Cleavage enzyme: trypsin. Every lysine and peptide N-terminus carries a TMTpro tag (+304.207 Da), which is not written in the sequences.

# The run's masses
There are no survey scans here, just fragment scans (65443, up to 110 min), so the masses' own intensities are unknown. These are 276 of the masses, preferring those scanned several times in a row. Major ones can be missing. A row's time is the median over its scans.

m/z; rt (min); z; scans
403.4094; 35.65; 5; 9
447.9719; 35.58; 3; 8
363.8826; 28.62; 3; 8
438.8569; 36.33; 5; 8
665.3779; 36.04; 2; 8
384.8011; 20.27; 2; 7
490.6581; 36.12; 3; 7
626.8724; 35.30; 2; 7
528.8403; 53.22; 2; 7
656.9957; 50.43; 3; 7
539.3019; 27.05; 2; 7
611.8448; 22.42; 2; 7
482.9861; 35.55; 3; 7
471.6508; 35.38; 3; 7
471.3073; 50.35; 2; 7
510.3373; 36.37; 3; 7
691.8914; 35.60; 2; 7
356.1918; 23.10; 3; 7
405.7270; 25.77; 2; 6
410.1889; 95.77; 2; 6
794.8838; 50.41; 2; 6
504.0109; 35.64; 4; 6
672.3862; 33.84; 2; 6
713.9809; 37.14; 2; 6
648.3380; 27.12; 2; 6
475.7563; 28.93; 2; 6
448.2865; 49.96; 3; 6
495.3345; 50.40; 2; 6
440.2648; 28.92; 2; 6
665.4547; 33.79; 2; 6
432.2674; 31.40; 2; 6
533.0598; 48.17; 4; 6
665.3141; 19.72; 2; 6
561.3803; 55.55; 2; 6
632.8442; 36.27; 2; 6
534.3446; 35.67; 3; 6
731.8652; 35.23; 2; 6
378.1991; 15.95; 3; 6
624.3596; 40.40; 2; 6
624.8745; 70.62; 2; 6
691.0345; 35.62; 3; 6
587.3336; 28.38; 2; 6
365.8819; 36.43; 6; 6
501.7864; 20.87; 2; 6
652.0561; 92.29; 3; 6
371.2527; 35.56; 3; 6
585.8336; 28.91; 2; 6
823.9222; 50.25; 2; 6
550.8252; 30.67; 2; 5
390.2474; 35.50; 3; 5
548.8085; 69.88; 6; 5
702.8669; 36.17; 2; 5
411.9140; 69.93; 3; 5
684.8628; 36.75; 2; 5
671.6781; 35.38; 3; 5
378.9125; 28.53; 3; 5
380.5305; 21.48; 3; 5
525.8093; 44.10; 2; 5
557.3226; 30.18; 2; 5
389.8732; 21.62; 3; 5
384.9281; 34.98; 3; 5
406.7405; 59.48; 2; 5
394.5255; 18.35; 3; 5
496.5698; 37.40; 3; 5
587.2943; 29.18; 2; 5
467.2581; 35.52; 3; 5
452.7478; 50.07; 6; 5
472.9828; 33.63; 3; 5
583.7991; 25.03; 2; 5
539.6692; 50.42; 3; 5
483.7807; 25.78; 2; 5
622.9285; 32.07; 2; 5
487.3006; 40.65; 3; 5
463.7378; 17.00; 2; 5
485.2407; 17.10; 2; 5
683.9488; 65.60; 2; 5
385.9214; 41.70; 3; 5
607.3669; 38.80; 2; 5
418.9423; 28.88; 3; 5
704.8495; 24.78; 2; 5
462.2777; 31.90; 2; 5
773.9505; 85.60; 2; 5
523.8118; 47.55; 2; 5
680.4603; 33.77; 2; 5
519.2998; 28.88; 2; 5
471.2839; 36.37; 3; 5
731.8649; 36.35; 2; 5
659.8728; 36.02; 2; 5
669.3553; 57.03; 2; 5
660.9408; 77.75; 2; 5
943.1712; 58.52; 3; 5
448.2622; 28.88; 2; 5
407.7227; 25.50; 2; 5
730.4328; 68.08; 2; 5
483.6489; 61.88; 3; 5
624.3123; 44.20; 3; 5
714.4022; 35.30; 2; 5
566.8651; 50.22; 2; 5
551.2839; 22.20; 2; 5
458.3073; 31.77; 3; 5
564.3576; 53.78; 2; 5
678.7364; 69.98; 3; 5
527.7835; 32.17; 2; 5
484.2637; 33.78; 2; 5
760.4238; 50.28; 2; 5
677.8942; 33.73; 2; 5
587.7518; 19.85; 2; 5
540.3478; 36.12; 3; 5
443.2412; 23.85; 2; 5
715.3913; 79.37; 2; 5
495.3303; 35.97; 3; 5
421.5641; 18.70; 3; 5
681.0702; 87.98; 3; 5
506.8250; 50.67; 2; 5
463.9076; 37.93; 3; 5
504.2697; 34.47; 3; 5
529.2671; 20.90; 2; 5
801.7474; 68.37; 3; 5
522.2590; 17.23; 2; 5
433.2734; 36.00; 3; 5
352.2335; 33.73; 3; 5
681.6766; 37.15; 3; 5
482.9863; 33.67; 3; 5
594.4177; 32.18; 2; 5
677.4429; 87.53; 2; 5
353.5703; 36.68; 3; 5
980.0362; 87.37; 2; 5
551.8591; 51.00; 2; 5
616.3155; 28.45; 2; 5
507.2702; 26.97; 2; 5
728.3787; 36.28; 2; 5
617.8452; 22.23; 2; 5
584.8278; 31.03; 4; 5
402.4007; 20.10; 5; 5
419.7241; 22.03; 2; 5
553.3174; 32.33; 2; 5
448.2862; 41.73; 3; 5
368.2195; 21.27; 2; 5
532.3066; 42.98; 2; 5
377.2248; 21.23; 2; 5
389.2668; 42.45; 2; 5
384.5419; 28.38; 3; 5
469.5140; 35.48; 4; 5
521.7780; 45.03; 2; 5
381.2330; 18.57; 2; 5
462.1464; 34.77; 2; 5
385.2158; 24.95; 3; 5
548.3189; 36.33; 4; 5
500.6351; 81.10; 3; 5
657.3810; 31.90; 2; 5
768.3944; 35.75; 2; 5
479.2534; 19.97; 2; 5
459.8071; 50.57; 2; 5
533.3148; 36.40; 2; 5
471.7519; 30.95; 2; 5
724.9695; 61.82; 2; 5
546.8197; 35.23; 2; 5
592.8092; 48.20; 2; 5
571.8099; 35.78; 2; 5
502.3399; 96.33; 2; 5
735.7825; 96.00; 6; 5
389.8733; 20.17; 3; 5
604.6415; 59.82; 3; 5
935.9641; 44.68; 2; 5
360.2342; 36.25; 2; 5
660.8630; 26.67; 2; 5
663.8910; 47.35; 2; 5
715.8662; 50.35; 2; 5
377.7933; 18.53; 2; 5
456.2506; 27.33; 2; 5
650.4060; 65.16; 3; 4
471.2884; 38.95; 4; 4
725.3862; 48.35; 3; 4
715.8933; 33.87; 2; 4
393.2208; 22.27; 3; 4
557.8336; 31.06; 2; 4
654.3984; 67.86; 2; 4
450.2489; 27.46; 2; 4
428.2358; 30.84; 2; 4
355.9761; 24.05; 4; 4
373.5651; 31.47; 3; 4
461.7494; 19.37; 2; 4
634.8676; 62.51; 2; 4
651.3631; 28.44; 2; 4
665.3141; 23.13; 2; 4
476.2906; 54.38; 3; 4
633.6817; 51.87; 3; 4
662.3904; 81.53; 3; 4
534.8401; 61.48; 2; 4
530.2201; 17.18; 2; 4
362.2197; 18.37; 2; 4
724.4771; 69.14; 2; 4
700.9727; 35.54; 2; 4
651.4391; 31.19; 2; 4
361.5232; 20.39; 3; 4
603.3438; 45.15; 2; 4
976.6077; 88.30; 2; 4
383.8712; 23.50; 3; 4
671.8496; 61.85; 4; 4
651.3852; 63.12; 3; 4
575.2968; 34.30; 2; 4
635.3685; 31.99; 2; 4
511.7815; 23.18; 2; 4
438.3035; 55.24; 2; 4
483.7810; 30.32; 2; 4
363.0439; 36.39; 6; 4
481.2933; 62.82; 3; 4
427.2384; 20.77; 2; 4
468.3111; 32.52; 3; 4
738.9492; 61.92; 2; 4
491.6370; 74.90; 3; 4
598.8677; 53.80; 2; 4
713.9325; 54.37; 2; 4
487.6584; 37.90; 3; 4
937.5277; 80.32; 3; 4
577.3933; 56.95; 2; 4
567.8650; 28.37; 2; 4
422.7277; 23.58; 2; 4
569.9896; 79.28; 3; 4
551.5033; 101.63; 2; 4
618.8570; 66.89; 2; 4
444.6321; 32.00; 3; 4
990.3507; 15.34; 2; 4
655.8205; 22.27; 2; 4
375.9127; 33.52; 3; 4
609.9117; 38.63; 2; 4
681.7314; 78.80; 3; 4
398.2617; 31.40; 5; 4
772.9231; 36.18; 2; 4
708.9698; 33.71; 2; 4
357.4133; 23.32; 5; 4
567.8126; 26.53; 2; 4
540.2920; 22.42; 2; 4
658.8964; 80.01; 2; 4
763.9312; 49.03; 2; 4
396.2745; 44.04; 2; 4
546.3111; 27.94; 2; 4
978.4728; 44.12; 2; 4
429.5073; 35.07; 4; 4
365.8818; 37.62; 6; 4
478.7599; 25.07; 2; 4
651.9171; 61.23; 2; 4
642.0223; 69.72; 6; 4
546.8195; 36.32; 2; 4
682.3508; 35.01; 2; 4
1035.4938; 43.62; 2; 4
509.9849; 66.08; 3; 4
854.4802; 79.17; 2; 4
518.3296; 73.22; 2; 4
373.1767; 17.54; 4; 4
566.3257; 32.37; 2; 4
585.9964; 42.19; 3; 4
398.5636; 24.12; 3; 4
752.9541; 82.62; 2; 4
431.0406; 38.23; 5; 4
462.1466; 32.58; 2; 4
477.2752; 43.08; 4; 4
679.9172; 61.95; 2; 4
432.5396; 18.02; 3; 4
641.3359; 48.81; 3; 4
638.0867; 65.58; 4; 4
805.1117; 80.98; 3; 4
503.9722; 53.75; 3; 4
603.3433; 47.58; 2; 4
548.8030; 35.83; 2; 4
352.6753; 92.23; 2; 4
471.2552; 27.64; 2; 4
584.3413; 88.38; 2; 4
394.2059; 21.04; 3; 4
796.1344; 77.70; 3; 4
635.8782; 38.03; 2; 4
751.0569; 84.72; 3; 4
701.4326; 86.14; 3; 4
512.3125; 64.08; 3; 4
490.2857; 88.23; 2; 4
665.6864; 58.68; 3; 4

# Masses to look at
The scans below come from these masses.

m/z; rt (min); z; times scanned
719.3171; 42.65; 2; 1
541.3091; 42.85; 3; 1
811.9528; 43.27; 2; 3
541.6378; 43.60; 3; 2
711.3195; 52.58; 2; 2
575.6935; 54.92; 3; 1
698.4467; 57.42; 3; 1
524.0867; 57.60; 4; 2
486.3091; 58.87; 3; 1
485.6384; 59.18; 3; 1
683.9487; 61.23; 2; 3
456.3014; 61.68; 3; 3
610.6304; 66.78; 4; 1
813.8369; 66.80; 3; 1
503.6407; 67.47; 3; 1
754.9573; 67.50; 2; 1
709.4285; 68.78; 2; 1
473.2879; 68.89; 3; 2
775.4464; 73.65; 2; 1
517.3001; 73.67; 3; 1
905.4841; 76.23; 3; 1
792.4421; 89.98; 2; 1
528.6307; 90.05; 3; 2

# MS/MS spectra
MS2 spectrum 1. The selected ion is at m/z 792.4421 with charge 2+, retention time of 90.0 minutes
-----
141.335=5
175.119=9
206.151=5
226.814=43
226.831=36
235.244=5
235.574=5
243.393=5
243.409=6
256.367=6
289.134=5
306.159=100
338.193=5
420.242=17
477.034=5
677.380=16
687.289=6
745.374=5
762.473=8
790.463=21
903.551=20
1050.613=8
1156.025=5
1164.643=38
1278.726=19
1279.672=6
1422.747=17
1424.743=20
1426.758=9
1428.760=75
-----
ID: DLGSLIFIDMR
Chance of being right: 0.99
Fragment assignments:
175.119 → y1
306.159 → y2
1164.643 → y10
420.242 → b1
677.380 → b4
790.463 → b5
903.551 → b6
1050.613 → b7
1278.726 → b9
289.134 → y2-NH3
762.473 → a5

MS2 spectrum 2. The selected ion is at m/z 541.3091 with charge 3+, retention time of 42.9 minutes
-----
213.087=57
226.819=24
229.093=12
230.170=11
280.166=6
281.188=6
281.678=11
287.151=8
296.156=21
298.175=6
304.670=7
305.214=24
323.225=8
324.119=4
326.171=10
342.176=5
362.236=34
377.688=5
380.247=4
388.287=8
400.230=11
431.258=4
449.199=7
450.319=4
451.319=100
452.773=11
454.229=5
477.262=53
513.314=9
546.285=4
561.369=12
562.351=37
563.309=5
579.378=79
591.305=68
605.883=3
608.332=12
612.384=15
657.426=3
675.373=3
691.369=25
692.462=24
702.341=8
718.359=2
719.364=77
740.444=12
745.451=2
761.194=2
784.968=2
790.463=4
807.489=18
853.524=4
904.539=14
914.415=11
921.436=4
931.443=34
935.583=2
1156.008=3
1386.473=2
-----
ID: GNNQPDIQK
Chance of being right: 0.99
Fragment assignments:
451.319 → y1
579.378 → y2
692.462 → y3
807.489 → y4
904.539 → y5
452.773 → y5^2
362.236 → b1
561.369 → y2-H2O
562.351 → y2-NH3
281.678 → y2-NH3^2
790.463 → y4-NH3
326.171 → internal PDI
454.229 → internal QPDI
305.214 → tag ion

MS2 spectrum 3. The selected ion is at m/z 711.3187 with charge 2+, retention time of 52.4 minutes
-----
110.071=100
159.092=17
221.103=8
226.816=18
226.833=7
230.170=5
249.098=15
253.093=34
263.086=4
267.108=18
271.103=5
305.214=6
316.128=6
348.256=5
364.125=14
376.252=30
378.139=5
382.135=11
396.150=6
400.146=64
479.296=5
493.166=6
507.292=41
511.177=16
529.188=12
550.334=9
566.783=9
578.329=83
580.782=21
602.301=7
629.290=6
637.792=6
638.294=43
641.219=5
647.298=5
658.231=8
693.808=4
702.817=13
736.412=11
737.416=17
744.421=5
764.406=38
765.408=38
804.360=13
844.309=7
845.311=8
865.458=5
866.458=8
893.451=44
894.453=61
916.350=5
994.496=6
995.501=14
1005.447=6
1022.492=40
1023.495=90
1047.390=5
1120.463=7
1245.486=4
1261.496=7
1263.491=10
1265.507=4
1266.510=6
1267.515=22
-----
ID: AMAWEEHDE
Chance of being right: 0.99
Fragment assignments:
263.086 → y2
400.146 → y3
529.188 → y4
658.231 → y5
844.309 → y6
376.252 → b1
507.292 → b2
578.329 → b3
764.406 → b4
893.451 → b5
1022.492 → b6
637.792 → b8^2
382.135 → y3-H2O
511.177 → y4-H2O
348.256 → a1
479.296 → a2
550.334 → a3
736.412 → a4
865.458 → a5
994.496 → a6
249.098 → internal EH-H2O
253.093 → internal HD
267.108 → internal EH
316.128 → internal WE
378.139 → internal EEH-H2O
396.150 → internal EEH
110.071 → immonium H
159.092 → immonium W
305.214 → tag ion

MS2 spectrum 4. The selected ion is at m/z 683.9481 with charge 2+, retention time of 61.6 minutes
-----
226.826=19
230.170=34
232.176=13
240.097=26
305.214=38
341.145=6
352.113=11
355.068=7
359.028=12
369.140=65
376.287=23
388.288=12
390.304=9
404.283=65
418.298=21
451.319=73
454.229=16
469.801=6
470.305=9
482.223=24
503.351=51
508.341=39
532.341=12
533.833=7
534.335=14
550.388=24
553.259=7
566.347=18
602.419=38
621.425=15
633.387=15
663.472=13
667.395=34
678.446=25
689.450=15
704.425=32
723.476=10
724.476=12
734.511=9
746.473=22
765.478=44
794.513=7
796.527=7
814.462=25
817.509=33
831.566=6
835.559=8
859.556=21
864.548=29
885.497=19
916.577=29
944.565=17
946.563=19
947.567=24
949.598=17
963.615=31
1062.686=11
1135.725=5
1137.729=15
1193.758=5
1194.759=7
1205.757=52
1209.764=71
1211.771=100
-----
ID: VVVSGIGK
Chance of being right: 0.99
Fragment assignments:
451.319 → y1
508.341 → y2
621.425 → y3
678.446 → y4
765.478 → y5
864.548 → y6
963.615 → y7
404.283 → b1
503.351 → b2
602.419 → b3
689.450 → b4
746.473 → b5
859.556 → b6
916.577 → b7
376.287 → a1
831.566 → a6
305.214 → tag ion
Apparently also in the isolation window: INTAIVK, charge 2, m/z 683.95; its peaks: b2 532.341, y2 550.388, b3 633.387, y3 663.472, b4 704.425, y4 734.511, b5 817.509, y5 835.559, y6 949.598

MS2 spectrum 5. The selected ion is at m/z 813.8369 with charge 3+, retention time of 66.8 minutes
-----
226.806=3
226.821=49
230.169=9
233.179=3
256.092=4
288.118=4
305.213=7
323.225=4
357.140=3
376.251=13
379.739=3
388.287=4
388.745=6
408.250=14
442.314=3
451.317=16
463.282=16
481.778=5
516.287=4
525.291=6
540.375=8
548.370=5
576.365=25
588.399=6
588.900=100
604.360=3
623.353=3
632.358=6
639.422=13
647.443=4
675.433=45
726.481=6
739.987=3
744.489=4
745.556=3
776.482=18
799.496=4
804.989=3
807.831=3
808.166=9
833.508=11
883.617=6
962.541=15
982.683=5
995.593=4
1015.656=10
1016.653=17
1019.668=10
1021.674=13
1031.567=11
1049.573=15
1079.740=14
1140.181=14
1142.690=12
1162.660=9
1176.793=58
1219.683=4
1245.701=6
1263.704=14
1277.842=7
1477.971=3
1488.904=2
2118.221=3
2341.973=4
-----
ID: ASIVTGESLTPPVKK
Chance of being right: 0.99
Fragment assignments:
451.317 → y1
883.617 → y2
442.314 → y2^2
982.683 → y3
1079.740 → y4
540.375 → y4^2
1176.793 → y5
588.900 → y5^2
1277.842 → y6
639.422 → y6^2
1477.971 → y8
376.251 → b1
463.282 → b2
576.365 → b3
675.433 → b4
776.482 → b5
833.508 → b6
962.541 → b7
1049.573 → b8
1162.660 → b9
1263.704 → b10
1031.567 → b8-H2O
1245.701 → b10-H2O
548.370 → a3
647.443 → a4
807.831 → p-H2O^3
808.166 → p-NH3^3
288.118 → internal TGE
726.481 → internal PPVK
305.213 → tag ion

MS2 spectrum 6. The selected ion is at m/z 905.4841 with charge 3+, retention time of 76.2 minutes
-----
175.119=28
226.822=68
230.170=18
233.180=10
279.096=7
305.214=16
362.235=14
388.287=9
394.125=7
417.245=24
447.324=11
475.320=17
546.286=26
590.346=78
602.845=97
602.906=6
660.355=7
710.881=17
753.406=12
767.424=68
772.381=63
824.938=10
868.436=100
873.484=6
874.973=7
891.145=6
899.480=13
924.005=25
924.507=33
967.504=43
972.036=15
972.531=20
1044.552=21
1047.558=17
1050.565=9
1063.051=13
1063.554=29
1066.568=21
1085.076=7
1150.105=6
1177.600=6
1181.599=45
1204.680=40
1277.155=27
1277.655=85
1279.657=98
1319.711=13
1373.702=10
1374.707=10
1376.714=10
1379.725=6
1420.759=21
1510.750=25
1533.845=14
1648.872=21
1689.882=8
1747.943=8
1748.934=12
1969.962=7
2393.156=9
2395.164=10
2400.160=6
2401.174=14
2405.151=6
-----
ID: GIDYDVVDLTDKPEEIER
Chance of being right: 0.99
Fragment assignments:
175.119 → y1
417.245 → y3
546.286 → y4
772.381 → y6
1204.680 → y7
602.845 → y7^2
1319.711 → y8
660.355 → y8^2
1420.759 → y9
710.881 → y9^2
1533.845 → y10
767.424 → y10^2
1648.872 → y11
824.938 → y11^2
1747.943 → y12
924.005 → y13^2
1063.051 → y15^2
362.235 → b1
475.320 → b2
590.346 → b3
753.406 → b4
868.436 → b5
967.504 → b6
1066.568 → b7
1181.599 → b8
1510.750 → b11
972.036 → b12^2
1085.076 → b14^2
447.324 → a2
899.480 → p-H2O^3
279.096 → internal DY
394.125 → internal DYD
305.214 → tag ion
924.507 → y13^2 iso1
972.531 → b12^2 iso1
1063.554 → y15^2 iso1
1748.934 → y12 iso1

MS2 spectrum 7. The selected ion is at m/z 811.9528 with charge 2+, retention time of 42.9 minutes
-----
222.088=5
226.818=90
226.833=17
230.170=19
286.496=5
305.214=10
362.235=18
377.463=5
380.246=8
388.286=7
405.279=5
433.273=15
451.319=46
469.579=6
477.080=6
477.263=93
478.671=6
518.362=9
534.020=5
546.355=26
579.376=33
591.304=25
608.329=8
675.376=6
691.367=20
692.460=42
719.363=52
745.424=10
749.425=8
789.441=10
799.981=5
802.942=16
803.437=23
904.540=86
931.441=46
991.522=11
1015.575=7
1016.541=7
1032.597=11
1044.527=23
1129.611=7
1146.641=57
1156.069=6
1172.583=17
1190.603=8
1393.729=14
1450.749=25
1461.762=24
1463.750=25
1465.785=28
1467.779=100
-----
Compared with scan 2, the neutral mass is about 0.99 Da heavier. The peaks in common include scan 2's b1, y1, y2, y3 and y5.
ID: GN[Deamidated]NQPDIQK
Chance of being right: 0.99
Fragment assignments:
451.319 → y1
579.376 → y2
692.460 → y3
904.540 → y5
1032.597 → y6
1146.641 → y7
362.235 → b1
477.263 → b2
591.304 → b3
719.363 → b4
931.441 → b6
1044.527 → b7
1172.583 → b8
1015.575 → y6-NH3
1129.611 → y7-NH3
691.367 → a4
802.942 → p-H2O^2
803.437 → p-NH3^2
305.214 → tag ion

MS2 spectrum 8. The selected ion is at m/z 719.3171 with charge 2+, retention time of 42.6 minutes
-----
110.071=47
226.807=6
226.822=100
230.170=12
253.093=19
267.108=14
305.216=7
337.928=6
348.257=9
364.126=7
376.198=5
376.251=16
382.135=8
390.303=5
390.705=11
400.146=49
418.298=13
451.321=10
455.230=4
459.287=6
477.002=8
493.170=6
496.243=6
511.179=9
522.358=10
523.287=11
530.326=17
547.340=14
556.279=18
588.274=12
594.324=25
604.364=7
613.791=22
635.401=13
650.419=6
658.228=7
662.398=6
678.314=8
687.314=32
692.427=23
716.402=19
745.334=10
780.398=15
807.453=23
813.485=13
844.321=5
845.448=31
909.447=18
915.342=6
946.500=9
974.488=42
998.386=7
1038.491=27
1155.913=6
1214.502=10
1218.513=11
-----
Against scan 3, the neutral mass is about 16.00 Da heavier. Recurring here: scan 3's b1, y3, y5 and y6. Moved by the same mass: that scan's b2 to 523.287, b3 to 594.324, b4 to 780.398, b5 to 909.447, b6 to 1038.491.
ID: AM[Oxidation]AWEEHDE
Chance of being right: 0.99
Fragment assignments:
400.146 → y3
658.228 → y5
844.321 → y6
915.342 → y7
376.251 → b1
523.287 → b2
594.324 → b3
780.398 → b4
909.447 → b5
1038.491 → b6
588.274 → b7^2
382.135 → y3-H2O
511.179 → y4-H2O
998.386 → y8-CH4SO
459.287 → b2-CH4SO
530.326 → b3-CH4SO
716.402 → b4-CH4SO
845.448 → b5-CH4SO
974.488 → b6-CH4SO
348.257 → a1
687.314 → p-CH4SO^2
110.071 → immonium H
305.216 → tag ion

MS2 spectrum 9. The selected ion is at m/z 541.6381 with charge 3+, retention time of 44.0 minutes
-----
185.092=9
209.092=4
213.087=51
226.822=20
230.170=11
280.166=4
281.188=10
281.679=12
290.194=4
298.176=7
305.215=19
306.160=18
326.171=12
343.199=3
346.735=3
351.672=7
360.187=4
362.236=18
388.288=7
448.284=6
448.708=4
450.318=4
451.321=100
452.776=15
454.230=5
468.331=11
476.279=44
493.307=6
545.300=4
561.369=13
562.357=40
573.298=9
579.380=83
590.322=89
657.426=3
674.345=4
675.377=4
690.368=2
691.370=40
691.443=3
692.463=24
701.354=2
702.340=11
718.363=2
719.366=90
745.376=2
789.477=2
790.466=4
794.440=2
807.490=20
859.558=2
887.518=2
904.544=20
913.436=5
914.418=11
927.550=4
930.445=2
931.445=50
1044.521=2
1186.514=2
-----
The same neutral mass as scan 7, at another charge. A modification may sit on another residue here, which would move the fragments between the two sites. Recurring here: that scan's b1, b4, b6, b7, y1, y2, y3 and y5.
ID: GNNQ[Deamidated]PDIQK
Chance of being right: 0.99
Fragment assignments:
451.321 → y1
579.380 → y2
290.194 → y2^2
692.463 → y3
346.735 → y3^2
807.490 → y4
904.544 → y5
452.776 → y5^2
362.236 → b1
476.279 → b2
590.322 → b3
719.366 → b4
931.445 → b6
1044.521 → b7
561.369 → y2-H2O
562.357 → y2-NH3
281.679 → y2-NH3^2
789.477 → y4-H2O
790.466 → y4-NH3
887.518 → y5-NH3
573.298 → b3-NH3
701.354 → b4-H2O
702.340 → b4-NH3
913.436 → b6-H2O
914.418 → b6-NH3
448.284 → a2
691.370 → a4
185.092 → internal PD-CO
213.087 → internal PD
326.171 → internal PDI
454.230 → internal PDIQ
305.215 → tag ion

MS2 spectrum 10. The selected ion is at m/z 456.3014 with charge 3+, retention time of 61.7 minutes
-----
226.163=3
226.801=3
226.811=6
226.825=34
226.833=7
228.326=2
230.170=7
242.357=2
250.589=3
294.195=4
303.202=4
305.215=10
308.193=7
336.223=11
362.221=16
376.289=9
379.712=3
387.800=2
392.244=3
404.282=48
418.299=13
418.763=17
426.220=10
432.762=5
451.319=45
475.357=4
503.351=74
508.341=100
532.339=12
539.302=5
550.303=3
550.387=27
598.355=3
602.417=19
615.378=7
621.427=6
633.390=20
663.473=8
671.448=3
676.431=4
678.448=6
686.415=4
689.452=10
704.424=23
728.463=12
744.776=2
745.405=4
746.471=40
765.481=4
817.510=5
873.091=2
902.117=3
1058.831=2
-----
The same neutral mass as scan 4, at another charge and at about the same time. Shared peaks include scan 4's b3, b4, b5, y1, y2, y3, y4 and y5.
ID: VVVSGIGK
Chance of being right: 0.99
Fragment assignments:
451.319 → y1
226.163 → y1^2
508.341 → y2
621.427 → y3
678.448 → y4
765.481 → y5
404.282 → b1
503.351 → b2
602.417 → b3
689.452 → b4
746.471 → b5
671.448 → b4-H2O
728.463 → b5-H2O
376.289 → a1
475.357 → a2
305.215 → tag ion

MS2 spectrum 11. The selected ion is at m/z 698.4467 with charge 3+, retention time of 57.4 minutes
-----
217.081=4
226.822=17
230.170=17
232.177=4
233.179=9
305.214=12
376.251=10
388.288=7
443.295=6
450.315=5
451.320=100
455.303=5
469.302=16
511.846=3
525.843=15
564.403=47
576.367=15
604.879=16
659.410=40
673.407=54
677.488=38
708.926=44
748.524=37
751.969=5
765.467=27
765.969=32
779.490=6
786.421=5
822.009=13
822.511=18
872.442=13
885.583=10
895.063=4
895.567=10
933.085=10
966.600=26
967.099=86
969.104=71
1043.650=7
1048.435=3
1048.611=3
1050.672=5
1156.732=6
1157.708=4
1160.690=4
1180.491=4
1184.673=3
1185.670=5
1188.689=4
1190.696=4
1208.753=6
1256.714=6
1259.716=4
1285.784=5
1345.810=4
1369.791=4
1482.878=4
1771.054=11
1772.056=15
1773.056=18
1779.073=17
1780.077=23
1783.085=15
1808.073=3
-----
ID: AKELTGHALLK
Chance of being right: 0.99
Fragment assignments:
451.320 → y1
564.403 → y2
677.488 → y3
748.524 → y4
885.583 → y5
443.295 → y5^2
1043.650 → y7
1156.732 → y8
1285.784 → y9
376.251 → b1
469.302 → b3^2
1050.672 → b4
525.843 → b4^2
576.367 → b5^2
1208.753 → b6
604.879 → b6^2
1345.810 → b7
673.407 → b7^2
708.926 → b8^2
765.467 → b9^2
822.009 → b10^2
305.214 → tag ion
765.969 → b9^2 iso1
822.511 → b10^2 iso1

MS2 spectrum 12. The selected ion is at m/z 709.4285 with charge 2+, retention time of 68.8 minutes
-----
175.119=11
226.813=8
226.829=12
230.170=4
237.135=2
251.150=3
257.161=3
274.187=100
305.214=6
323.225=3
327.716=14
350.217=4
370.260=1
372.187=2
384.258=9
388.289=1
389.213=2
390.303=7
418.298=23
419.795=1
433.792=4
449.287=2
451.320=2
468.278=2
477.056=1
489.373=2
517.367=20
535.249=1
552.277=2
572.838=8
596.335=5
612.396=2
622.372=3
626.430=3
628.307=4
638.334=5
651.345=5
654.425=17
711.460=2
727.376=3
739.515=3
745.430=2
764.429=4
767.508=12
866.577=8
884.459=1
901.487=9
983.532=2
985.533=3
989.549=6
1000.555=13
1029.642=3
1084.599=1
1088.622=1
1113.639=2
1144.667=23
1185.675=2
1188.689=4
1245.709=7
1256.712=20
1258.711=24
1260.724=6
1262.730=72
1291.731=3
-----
ID: LVHLVYDVR
Chance of being right: 0.99
Fragment assignments:
175.119 → y1
274.187 → y2
389.213 → y3
552.277 → y4
651.345 → y5
764.429 → y6
901.487 → y7
1000.555 → y8
418.298 → b1
517.367 → b2
654.425 → b3
767.508 → b4
384.258 → b4^2
866.577 → b5
433.792 → b5^2
1029.642 → b6
1144.667 → b7
572.838 → b7^2
622.372 → b8^2
257.161 → y2-NH3
372.187 → y3-NH3
535.249 → y4-NH3
884.459 → y7-NH3
983.532 → y8-NH3
390.303 → a1
489.373 → a2
626.430 → a3
739.515 → a4
237.135 → internal VH
251.150 → internal HL
350.217 → internal VHL
449.287 → internal VHLV
305.214 → tag ion

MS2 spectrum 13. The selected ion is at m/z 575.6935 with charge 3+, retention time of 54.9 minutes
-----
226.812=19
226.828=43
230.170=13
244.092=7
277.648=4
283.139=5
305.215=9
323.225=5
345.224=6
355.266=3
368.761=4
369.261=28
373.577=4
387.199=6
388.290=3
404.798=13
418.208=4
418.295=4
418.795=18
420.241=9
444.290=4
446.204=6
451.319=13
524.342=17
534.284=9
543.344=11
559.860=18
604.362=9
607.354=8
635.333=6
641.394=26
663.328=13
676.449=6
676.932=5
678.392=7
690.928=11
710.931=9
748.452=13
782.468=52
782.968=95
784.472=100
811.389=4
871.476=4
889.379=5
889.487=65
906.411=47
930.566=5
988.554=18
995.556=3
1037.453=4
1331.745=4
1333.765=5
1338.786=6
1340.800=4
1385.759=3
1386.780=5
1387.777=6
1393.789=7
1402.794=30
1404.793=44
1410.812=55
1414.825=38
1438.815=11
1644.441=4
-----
ID: KVPNAYVIGR
Chance of being right: 0.99
Fragment assignments:
345.224 → y3
444.290 → y4
607.354 → y5
678.392 → y6
889.487 → y8
988.554 → y9
369.261 → b1^2
418.795 → b2^2
524.342 → b4^2
559.860 → b5^2
641.394 → b6^2
690.928 → b7^2
283.139 → internal PNA
446.204 → internal PNAY
305.215 → tag ion

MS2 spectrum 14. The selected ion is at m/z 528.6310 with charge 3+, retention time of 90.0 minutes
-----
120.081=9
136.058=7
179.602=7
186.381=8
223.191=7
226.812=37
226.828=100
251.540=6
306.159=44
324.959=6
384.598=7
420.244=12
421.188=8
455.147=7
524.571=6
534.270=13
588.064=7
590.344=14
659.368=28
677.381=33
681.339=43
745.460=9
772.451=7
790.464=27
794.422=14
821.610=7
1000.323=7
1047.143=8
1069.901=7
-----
Same neutral mass as scan 1, in a different charge state and at about the same time. Shared peaks include scan 1's b1, b4, b5 and y2.
ID: DLGSLIFIDMR
Chance of being right: 0.99
Fragment assignments:
306.159 → y2
421.188 → y3
534.270 → y4
681.339 → y5
794.422 → y6
420.244 → b1
590.344 → b3
677.381 → b4
790.464 → b5
659.368 → b4-H2O
772.451 → b5-H2O
120.081 → immonium F

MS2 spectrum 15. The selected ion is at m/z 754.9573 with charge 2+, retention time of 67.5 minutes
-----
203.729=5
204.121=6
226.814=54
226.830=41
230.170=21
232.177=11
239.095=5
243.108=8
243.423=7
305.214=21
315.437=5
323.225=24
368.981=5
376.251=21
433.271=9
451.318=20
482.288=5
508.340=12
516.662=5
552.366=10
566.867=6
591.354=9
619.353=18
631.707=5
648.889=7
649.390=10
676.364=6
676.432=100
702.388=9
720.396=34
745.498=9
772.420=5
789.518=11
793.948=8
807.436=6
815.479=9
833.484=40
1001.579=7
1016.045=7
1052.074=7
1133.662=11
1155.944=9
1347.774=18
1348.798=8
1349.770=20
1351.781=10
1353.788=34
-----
ID: AGWTLPAGK
Chance of being right: 0.99
Fragment assignments:
451.318 → y1
508.340 → y2
676.432 → y4
789.518 → y5
1133.662 → y8
376.251 → b1
433.271 → b2
619.353 → b3
720.396 → b4
833.484 → b5
1001.579 → b7
702.388 → b4-H2O
815.479 → b5-H2O
591.354 → a3
305.214 → tag ion

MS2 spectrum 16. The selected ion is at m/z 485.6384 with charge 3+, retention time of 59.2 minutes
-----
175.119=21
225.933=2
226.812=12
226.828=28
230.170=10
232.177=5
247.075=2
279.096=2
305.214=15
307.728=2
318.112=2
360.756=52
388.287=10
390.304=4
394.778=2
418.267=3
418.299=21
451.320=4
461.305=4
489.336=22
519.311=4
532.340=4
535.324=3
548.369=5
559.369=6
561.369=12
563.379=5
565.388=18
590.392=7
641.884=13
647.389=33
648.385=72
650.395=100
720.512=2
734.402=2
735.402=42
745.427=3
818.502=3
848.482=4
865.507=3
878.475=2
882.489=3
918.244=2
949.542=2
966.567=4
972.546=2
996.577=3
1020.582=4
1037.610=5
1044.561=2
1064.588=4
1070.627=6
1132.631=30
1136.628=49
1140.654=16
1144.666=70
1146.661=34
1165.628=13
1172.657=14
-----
ID: LAMDLKR
Chance of being right: 0.99
Fragment assignments:
175.119 → y1
720.512 → y3
360.756 → y3^2
418.267 → y4^2
966.567 → y5
1037.610 → y6
519.311 → y6^2
418.299 → b1
489.336 → b2
735.402 → b4
848.482 → b5
590.392 → y2-NH3
818.502 → y4-NH3
949.542 → y5-NH3
1020.582 → y6-NH3
390.304 → a1
318.112 → internal AMD
305.214 → tag ion

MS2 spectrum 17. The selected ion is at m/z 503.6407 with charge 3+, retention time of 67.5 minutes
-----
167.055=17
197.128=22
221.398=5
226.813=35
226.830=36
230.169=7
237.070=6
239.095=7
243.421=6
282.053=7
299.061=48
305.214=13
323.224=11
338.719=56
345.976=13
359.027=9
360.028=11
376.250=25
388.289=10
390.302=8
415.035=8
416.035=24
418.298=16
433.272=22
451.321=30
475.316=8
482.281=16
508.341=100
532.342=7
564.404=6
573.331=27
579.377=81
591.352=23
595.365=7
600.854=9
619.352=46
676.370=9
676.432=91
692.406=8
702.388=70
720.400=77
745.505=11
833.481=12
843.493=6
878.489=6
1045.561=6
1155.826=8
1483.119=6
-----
Same neutral mass as scan 15, in a different charge state and at about the same time. Shared peaks include scan 15's b1, b2, b3, b4, b5, y1, y2 and y4.
ID: AGWTLPAGK
Chance of being right: 0.99
Fragment assignments:
451.321 → y1
508.341 → y2
579.377 → y3
676.432 → y4
338.719 → y4^2
376.250 → b1
433.272 → b2
619.352 → b3
720.400 → b4
833.481 → b5
702.388 → b4-H2O
591.352 → a3
692.406 → a4
305.214 → tag ion

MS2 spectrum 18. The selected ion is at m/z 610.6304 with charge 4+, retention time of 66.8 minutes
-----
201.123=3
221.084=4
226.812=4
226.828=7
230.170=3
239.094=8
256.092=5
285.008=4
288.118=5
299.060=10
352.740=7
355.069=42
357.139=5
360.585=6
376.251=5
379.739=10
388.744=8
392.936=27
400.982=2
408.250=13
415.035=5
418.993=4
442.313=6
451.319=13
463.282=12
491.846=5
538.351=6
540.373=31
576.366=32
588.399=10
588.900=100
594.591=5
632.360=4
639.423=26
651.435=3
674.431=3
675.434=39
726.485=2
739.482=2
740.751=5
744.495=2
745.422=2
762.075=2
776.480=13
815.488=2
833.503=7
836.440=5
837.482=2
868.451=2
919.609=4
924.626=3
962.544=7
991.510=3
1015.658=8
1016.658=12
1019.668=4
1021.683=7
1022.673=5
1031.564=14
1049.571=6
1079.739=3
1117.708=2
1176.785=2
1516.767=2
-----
The same neutral mass as scan 5, at another charge and at about the same time. Shared peaks include that scan's b8, y1, y2^2, y4, y4^2, y5, y5^2 and y6^2.
ID: ASIVTGESLTPPVKK
Chance of being right: 0.99
Fragment assignments:
451.319 → y1
442.313 → y2^2
491.846 → y3^2
1079.739 → y4
540.373 → y4^2
360.585 → y4^3
1176.785 → y5
588.900 → y5^2
392.936 → y5^3
639.423 → y6^2
739.482 → y8^2
376.251 → b1
463.282 → b2
576.366 → b3
675.434 → b4
776.480 → b5
833.503 → b6
962.544 → b7
1049.571 → b8
815.488 → b6-H2O
1031.564 → b8-H2O
201.123 → internal SI
288.118 → internal TGE
726.485 → internal PPVK

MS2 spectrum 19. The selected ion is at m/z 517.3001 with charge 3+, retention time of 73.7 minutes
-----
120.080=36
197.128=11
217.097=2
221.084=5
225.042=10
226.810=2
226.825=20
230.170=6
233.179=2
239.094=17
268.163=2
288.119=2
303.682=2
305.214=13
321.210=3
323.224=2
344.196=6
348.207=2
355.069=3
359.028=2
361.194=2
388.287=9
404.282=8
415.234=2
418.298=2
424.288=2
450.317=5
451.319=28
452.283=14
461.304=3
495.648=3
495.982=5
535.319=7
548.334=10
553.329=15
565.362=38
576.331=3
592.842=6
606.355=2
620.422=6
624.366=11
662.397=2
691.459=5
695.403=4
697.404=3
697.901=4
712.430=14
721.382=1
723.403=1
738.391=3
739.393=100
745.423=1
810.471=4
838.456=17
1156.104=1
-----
ID: FTADVFNK
Chance of being right: 0.99
Fragment assignments:
451.319 → y1
565.362 → y2
712.430 → y3
452.283 → b1
553.329 → b2
624.366 → b3
739.393 → b4
838.456 → b5
548.334 → y2-NH3
695.403 → y3-NH3
348.207 → y3-NH3^2
535.319 → b2-H2O
606.355 → b3-H2O
721.382 → b4-H2O
424.288 → a1
810.471 → a5
288.119 → internal TAD
120.080 → immonium F
305.214 → tag ion

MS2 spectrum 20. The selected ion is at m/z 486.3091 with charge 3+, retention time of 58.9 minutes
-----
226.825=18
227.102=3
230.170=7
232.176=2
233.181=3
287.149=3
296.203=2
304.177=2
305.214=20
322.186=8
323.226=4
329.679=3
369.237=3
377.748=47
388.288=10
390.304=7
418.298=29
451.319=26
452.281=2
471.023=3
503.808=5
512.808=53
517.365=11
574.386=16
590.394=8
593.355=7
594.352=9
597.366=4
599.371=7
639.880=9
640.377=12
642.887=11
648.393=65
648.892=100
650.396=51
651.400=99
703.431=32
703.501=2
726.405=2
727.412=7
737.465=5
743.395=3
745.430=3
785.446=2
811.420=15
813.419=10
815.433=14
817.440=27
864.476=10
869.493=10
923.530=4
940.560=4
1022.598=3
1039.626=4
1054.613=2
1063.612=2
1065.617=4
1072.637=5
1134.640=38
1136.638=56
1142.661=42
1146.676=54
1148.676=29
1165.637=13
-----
ID: LVGEFRK
Chance of being right: 0.95
Fragment assignments:
451.319 → y1
377.748 → y3^2
940.560 → y5
1039.626 → y6
418.298 → b1
517.365 → b2
574.386 → b3
703.431 → b4
503.808 → b6^2
590.394 → y2-NH3
737.465 → y3-NH3
369.237 → y3-NH3^2
923.530 → y5-NH3
1022.598 → y6-NH3
390.304 → a1
305.214 → tag ion

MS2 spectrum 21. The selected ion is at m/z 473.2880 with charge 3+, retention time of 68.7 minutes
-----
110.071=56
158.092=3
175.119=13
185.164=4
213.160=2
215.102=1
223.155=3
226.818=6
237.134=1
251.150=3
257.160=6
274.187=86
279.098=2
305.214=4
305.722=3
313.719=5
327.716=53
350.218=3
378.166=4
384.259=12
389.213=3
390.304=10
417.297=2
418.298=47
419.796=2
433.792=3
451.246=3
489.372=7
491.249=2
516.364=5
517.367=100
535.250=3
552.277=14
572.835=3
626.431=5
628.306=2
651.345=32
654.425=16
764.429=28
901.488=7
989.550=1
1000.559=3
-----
Same neutral mass as scan 12, in a different charge state and at about the same time. The peaks in common include that scan's y1, y2, y3, y4, y5, y6, y7 and y8.
ID: LVHLVYDVR
Chance of being right: 0.99
Fragment assignments:
175.119 → y1
274.187 → y2
389.213 → y3
552.277 → y4
651.345 → y5
764.429 → y6
901.488 → y7
451.246 → y7^2
1000.559 → y8
418.298 → b1
517.367 → b2
654.425 → b3
327.716 → b3^2
384.259 → b4^2
433.792 → b5^2
572.835 → b7^2
158.092 → y1-NH3
257.160 → y2-NH3
535.250 → y4-NH3
390.304 → a1
489.372 → a2
626.431 → a3
185.164 → internal LV-CO
213.160 → internal LV
215.102 → internal DV
223.155 → internal HL-CO
237.134 → internal VH
251.150 → internal HL
279.098 → internal YD
350.218 → internal VHL
378.166 → internal VYD
491.249 → internal LVYD
110.071 → immonium H
305.214 → tag ion

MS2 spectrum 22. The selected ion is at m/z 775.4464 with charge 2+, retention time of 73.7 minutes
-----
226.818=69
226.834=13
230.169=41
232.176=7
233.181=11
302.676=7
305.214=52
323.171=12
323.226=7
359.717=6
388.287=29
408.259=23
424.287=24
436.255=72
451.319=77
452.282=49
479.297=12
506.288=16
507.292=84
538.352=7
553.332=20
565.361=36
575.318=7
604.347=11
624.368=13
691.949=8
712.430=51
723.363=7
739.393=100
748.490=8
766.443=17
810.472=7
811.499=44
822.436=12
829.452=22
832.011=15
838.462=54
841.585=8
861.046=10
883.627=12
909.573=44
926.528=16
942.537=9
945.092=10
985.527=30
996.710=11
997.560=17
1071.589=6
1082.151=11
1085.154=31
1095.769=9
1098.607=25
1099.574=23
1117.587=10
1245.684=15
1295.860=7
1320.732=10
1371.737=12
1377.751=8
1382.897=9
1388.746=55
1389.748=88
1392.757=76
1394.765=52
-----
The same neutral mass as scan 19, in a different charge state and at about the same time. Recurring here: that scan's b1, b2, b3, b4, b5, y1, y2 and y3.
ID: FTADVFNK
Chance of being right: 0.99
Fragment assignments:
451.319 → y1
565.361 → y2
712.430 → y3
811.499 → y4
926.528 → y5
997.560 → y6
1098.607 → y7
452.282 → b1
553.332 → b2
624.368 → b3
739.393 → b4
838.462 → b5
985.527 → b6
1099.574 → b7
424.287 → a1
810.472 → a5
766.443 → p-H2O^2
305.214 → tag ion
Apparently also in the isolation window: MAPPQISAEVLKK, charge 3, m/z 775.48; its peaks: b2 507.292, b3 604.347, b5 829.452, b6 942.537, y3 996.710, y4 1095.769, y6 1295.860

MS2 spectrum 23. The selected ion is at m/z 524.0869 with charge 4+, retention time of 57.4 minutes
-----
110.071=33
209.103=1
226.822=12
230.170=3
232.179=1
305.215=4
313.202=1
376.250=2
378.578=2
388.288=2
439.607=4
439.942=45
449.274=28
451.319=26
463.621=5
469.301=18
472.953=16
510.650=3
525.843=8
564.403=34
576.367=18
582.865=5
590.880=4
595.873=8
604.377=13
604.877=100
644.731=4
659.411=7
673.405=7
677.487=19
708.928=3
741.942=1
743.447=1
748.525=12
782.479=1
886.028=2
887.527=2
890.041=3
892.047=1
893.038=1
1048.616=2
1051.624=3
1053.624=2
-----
The same neutral mass as scan 11, in a different charge state and at about the same time. Recurring here: that scan's b5^2, b6^2, b7^2, b8^2, y1, y2, y3 and y4.
ID: AKELTGHALLK
Chance of being right: 0.99
Fragment assignments:
451.319 → y1
564.403 → y2
677.487 → y3
748.525 → y4
376.250 → b1
469.301 → b3^2
525.843 → b4^2
576.367 → b5^2
604.877 → b6^2
673.405 → b7^2
449.274 → b7^3
708.928 → b8^2
472.953 → b8^3
510.650 → b9^3
595.873 → b6-H2O^2
209.103 → internal HA
110.071 → immonium H
305.215 → tag ion

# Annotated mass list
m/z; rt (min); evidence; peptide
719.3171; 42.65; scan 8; AM[Oxidation]AWEEHDE
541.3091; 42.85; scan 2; GNNQPDIQK
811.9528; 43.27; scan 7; GN[Deamidated]NQPDIQK
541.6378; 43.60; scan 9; GNNQ[Deamidated]PDIQK
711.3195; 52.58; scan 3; AMAWEEHDE
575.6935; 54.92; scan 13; KVPNAYVIGR
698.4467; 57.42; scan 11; AKELTGHALLK
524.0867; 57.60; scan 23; AKELTGHALLK
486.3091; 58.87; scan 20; LVGEFRK
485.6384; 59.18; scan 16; LAMDLKR
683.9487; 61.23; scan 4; VVVSGIGK
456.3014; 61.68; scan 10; VVVSGIGK
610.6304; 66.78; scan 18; ASIVTGESLTPPVKK
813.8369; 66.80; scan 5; ASIVTGESLTPPVKK
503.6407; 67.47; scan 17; AGWTLPAGK
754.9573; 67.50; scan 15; AGWTLPAGK
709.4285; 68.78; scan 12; LVHLVYDVR
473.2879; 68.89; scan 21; LVHLVYDVR
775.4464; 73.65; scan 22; FTADVFNK
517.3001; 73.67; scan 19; FTADVFNK
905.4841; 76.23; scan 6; GIDYDVVDLTDKPEEIER
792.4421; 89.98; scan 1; DLGSLIFIDMR
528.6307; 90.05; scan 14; DLGSLIFIDMR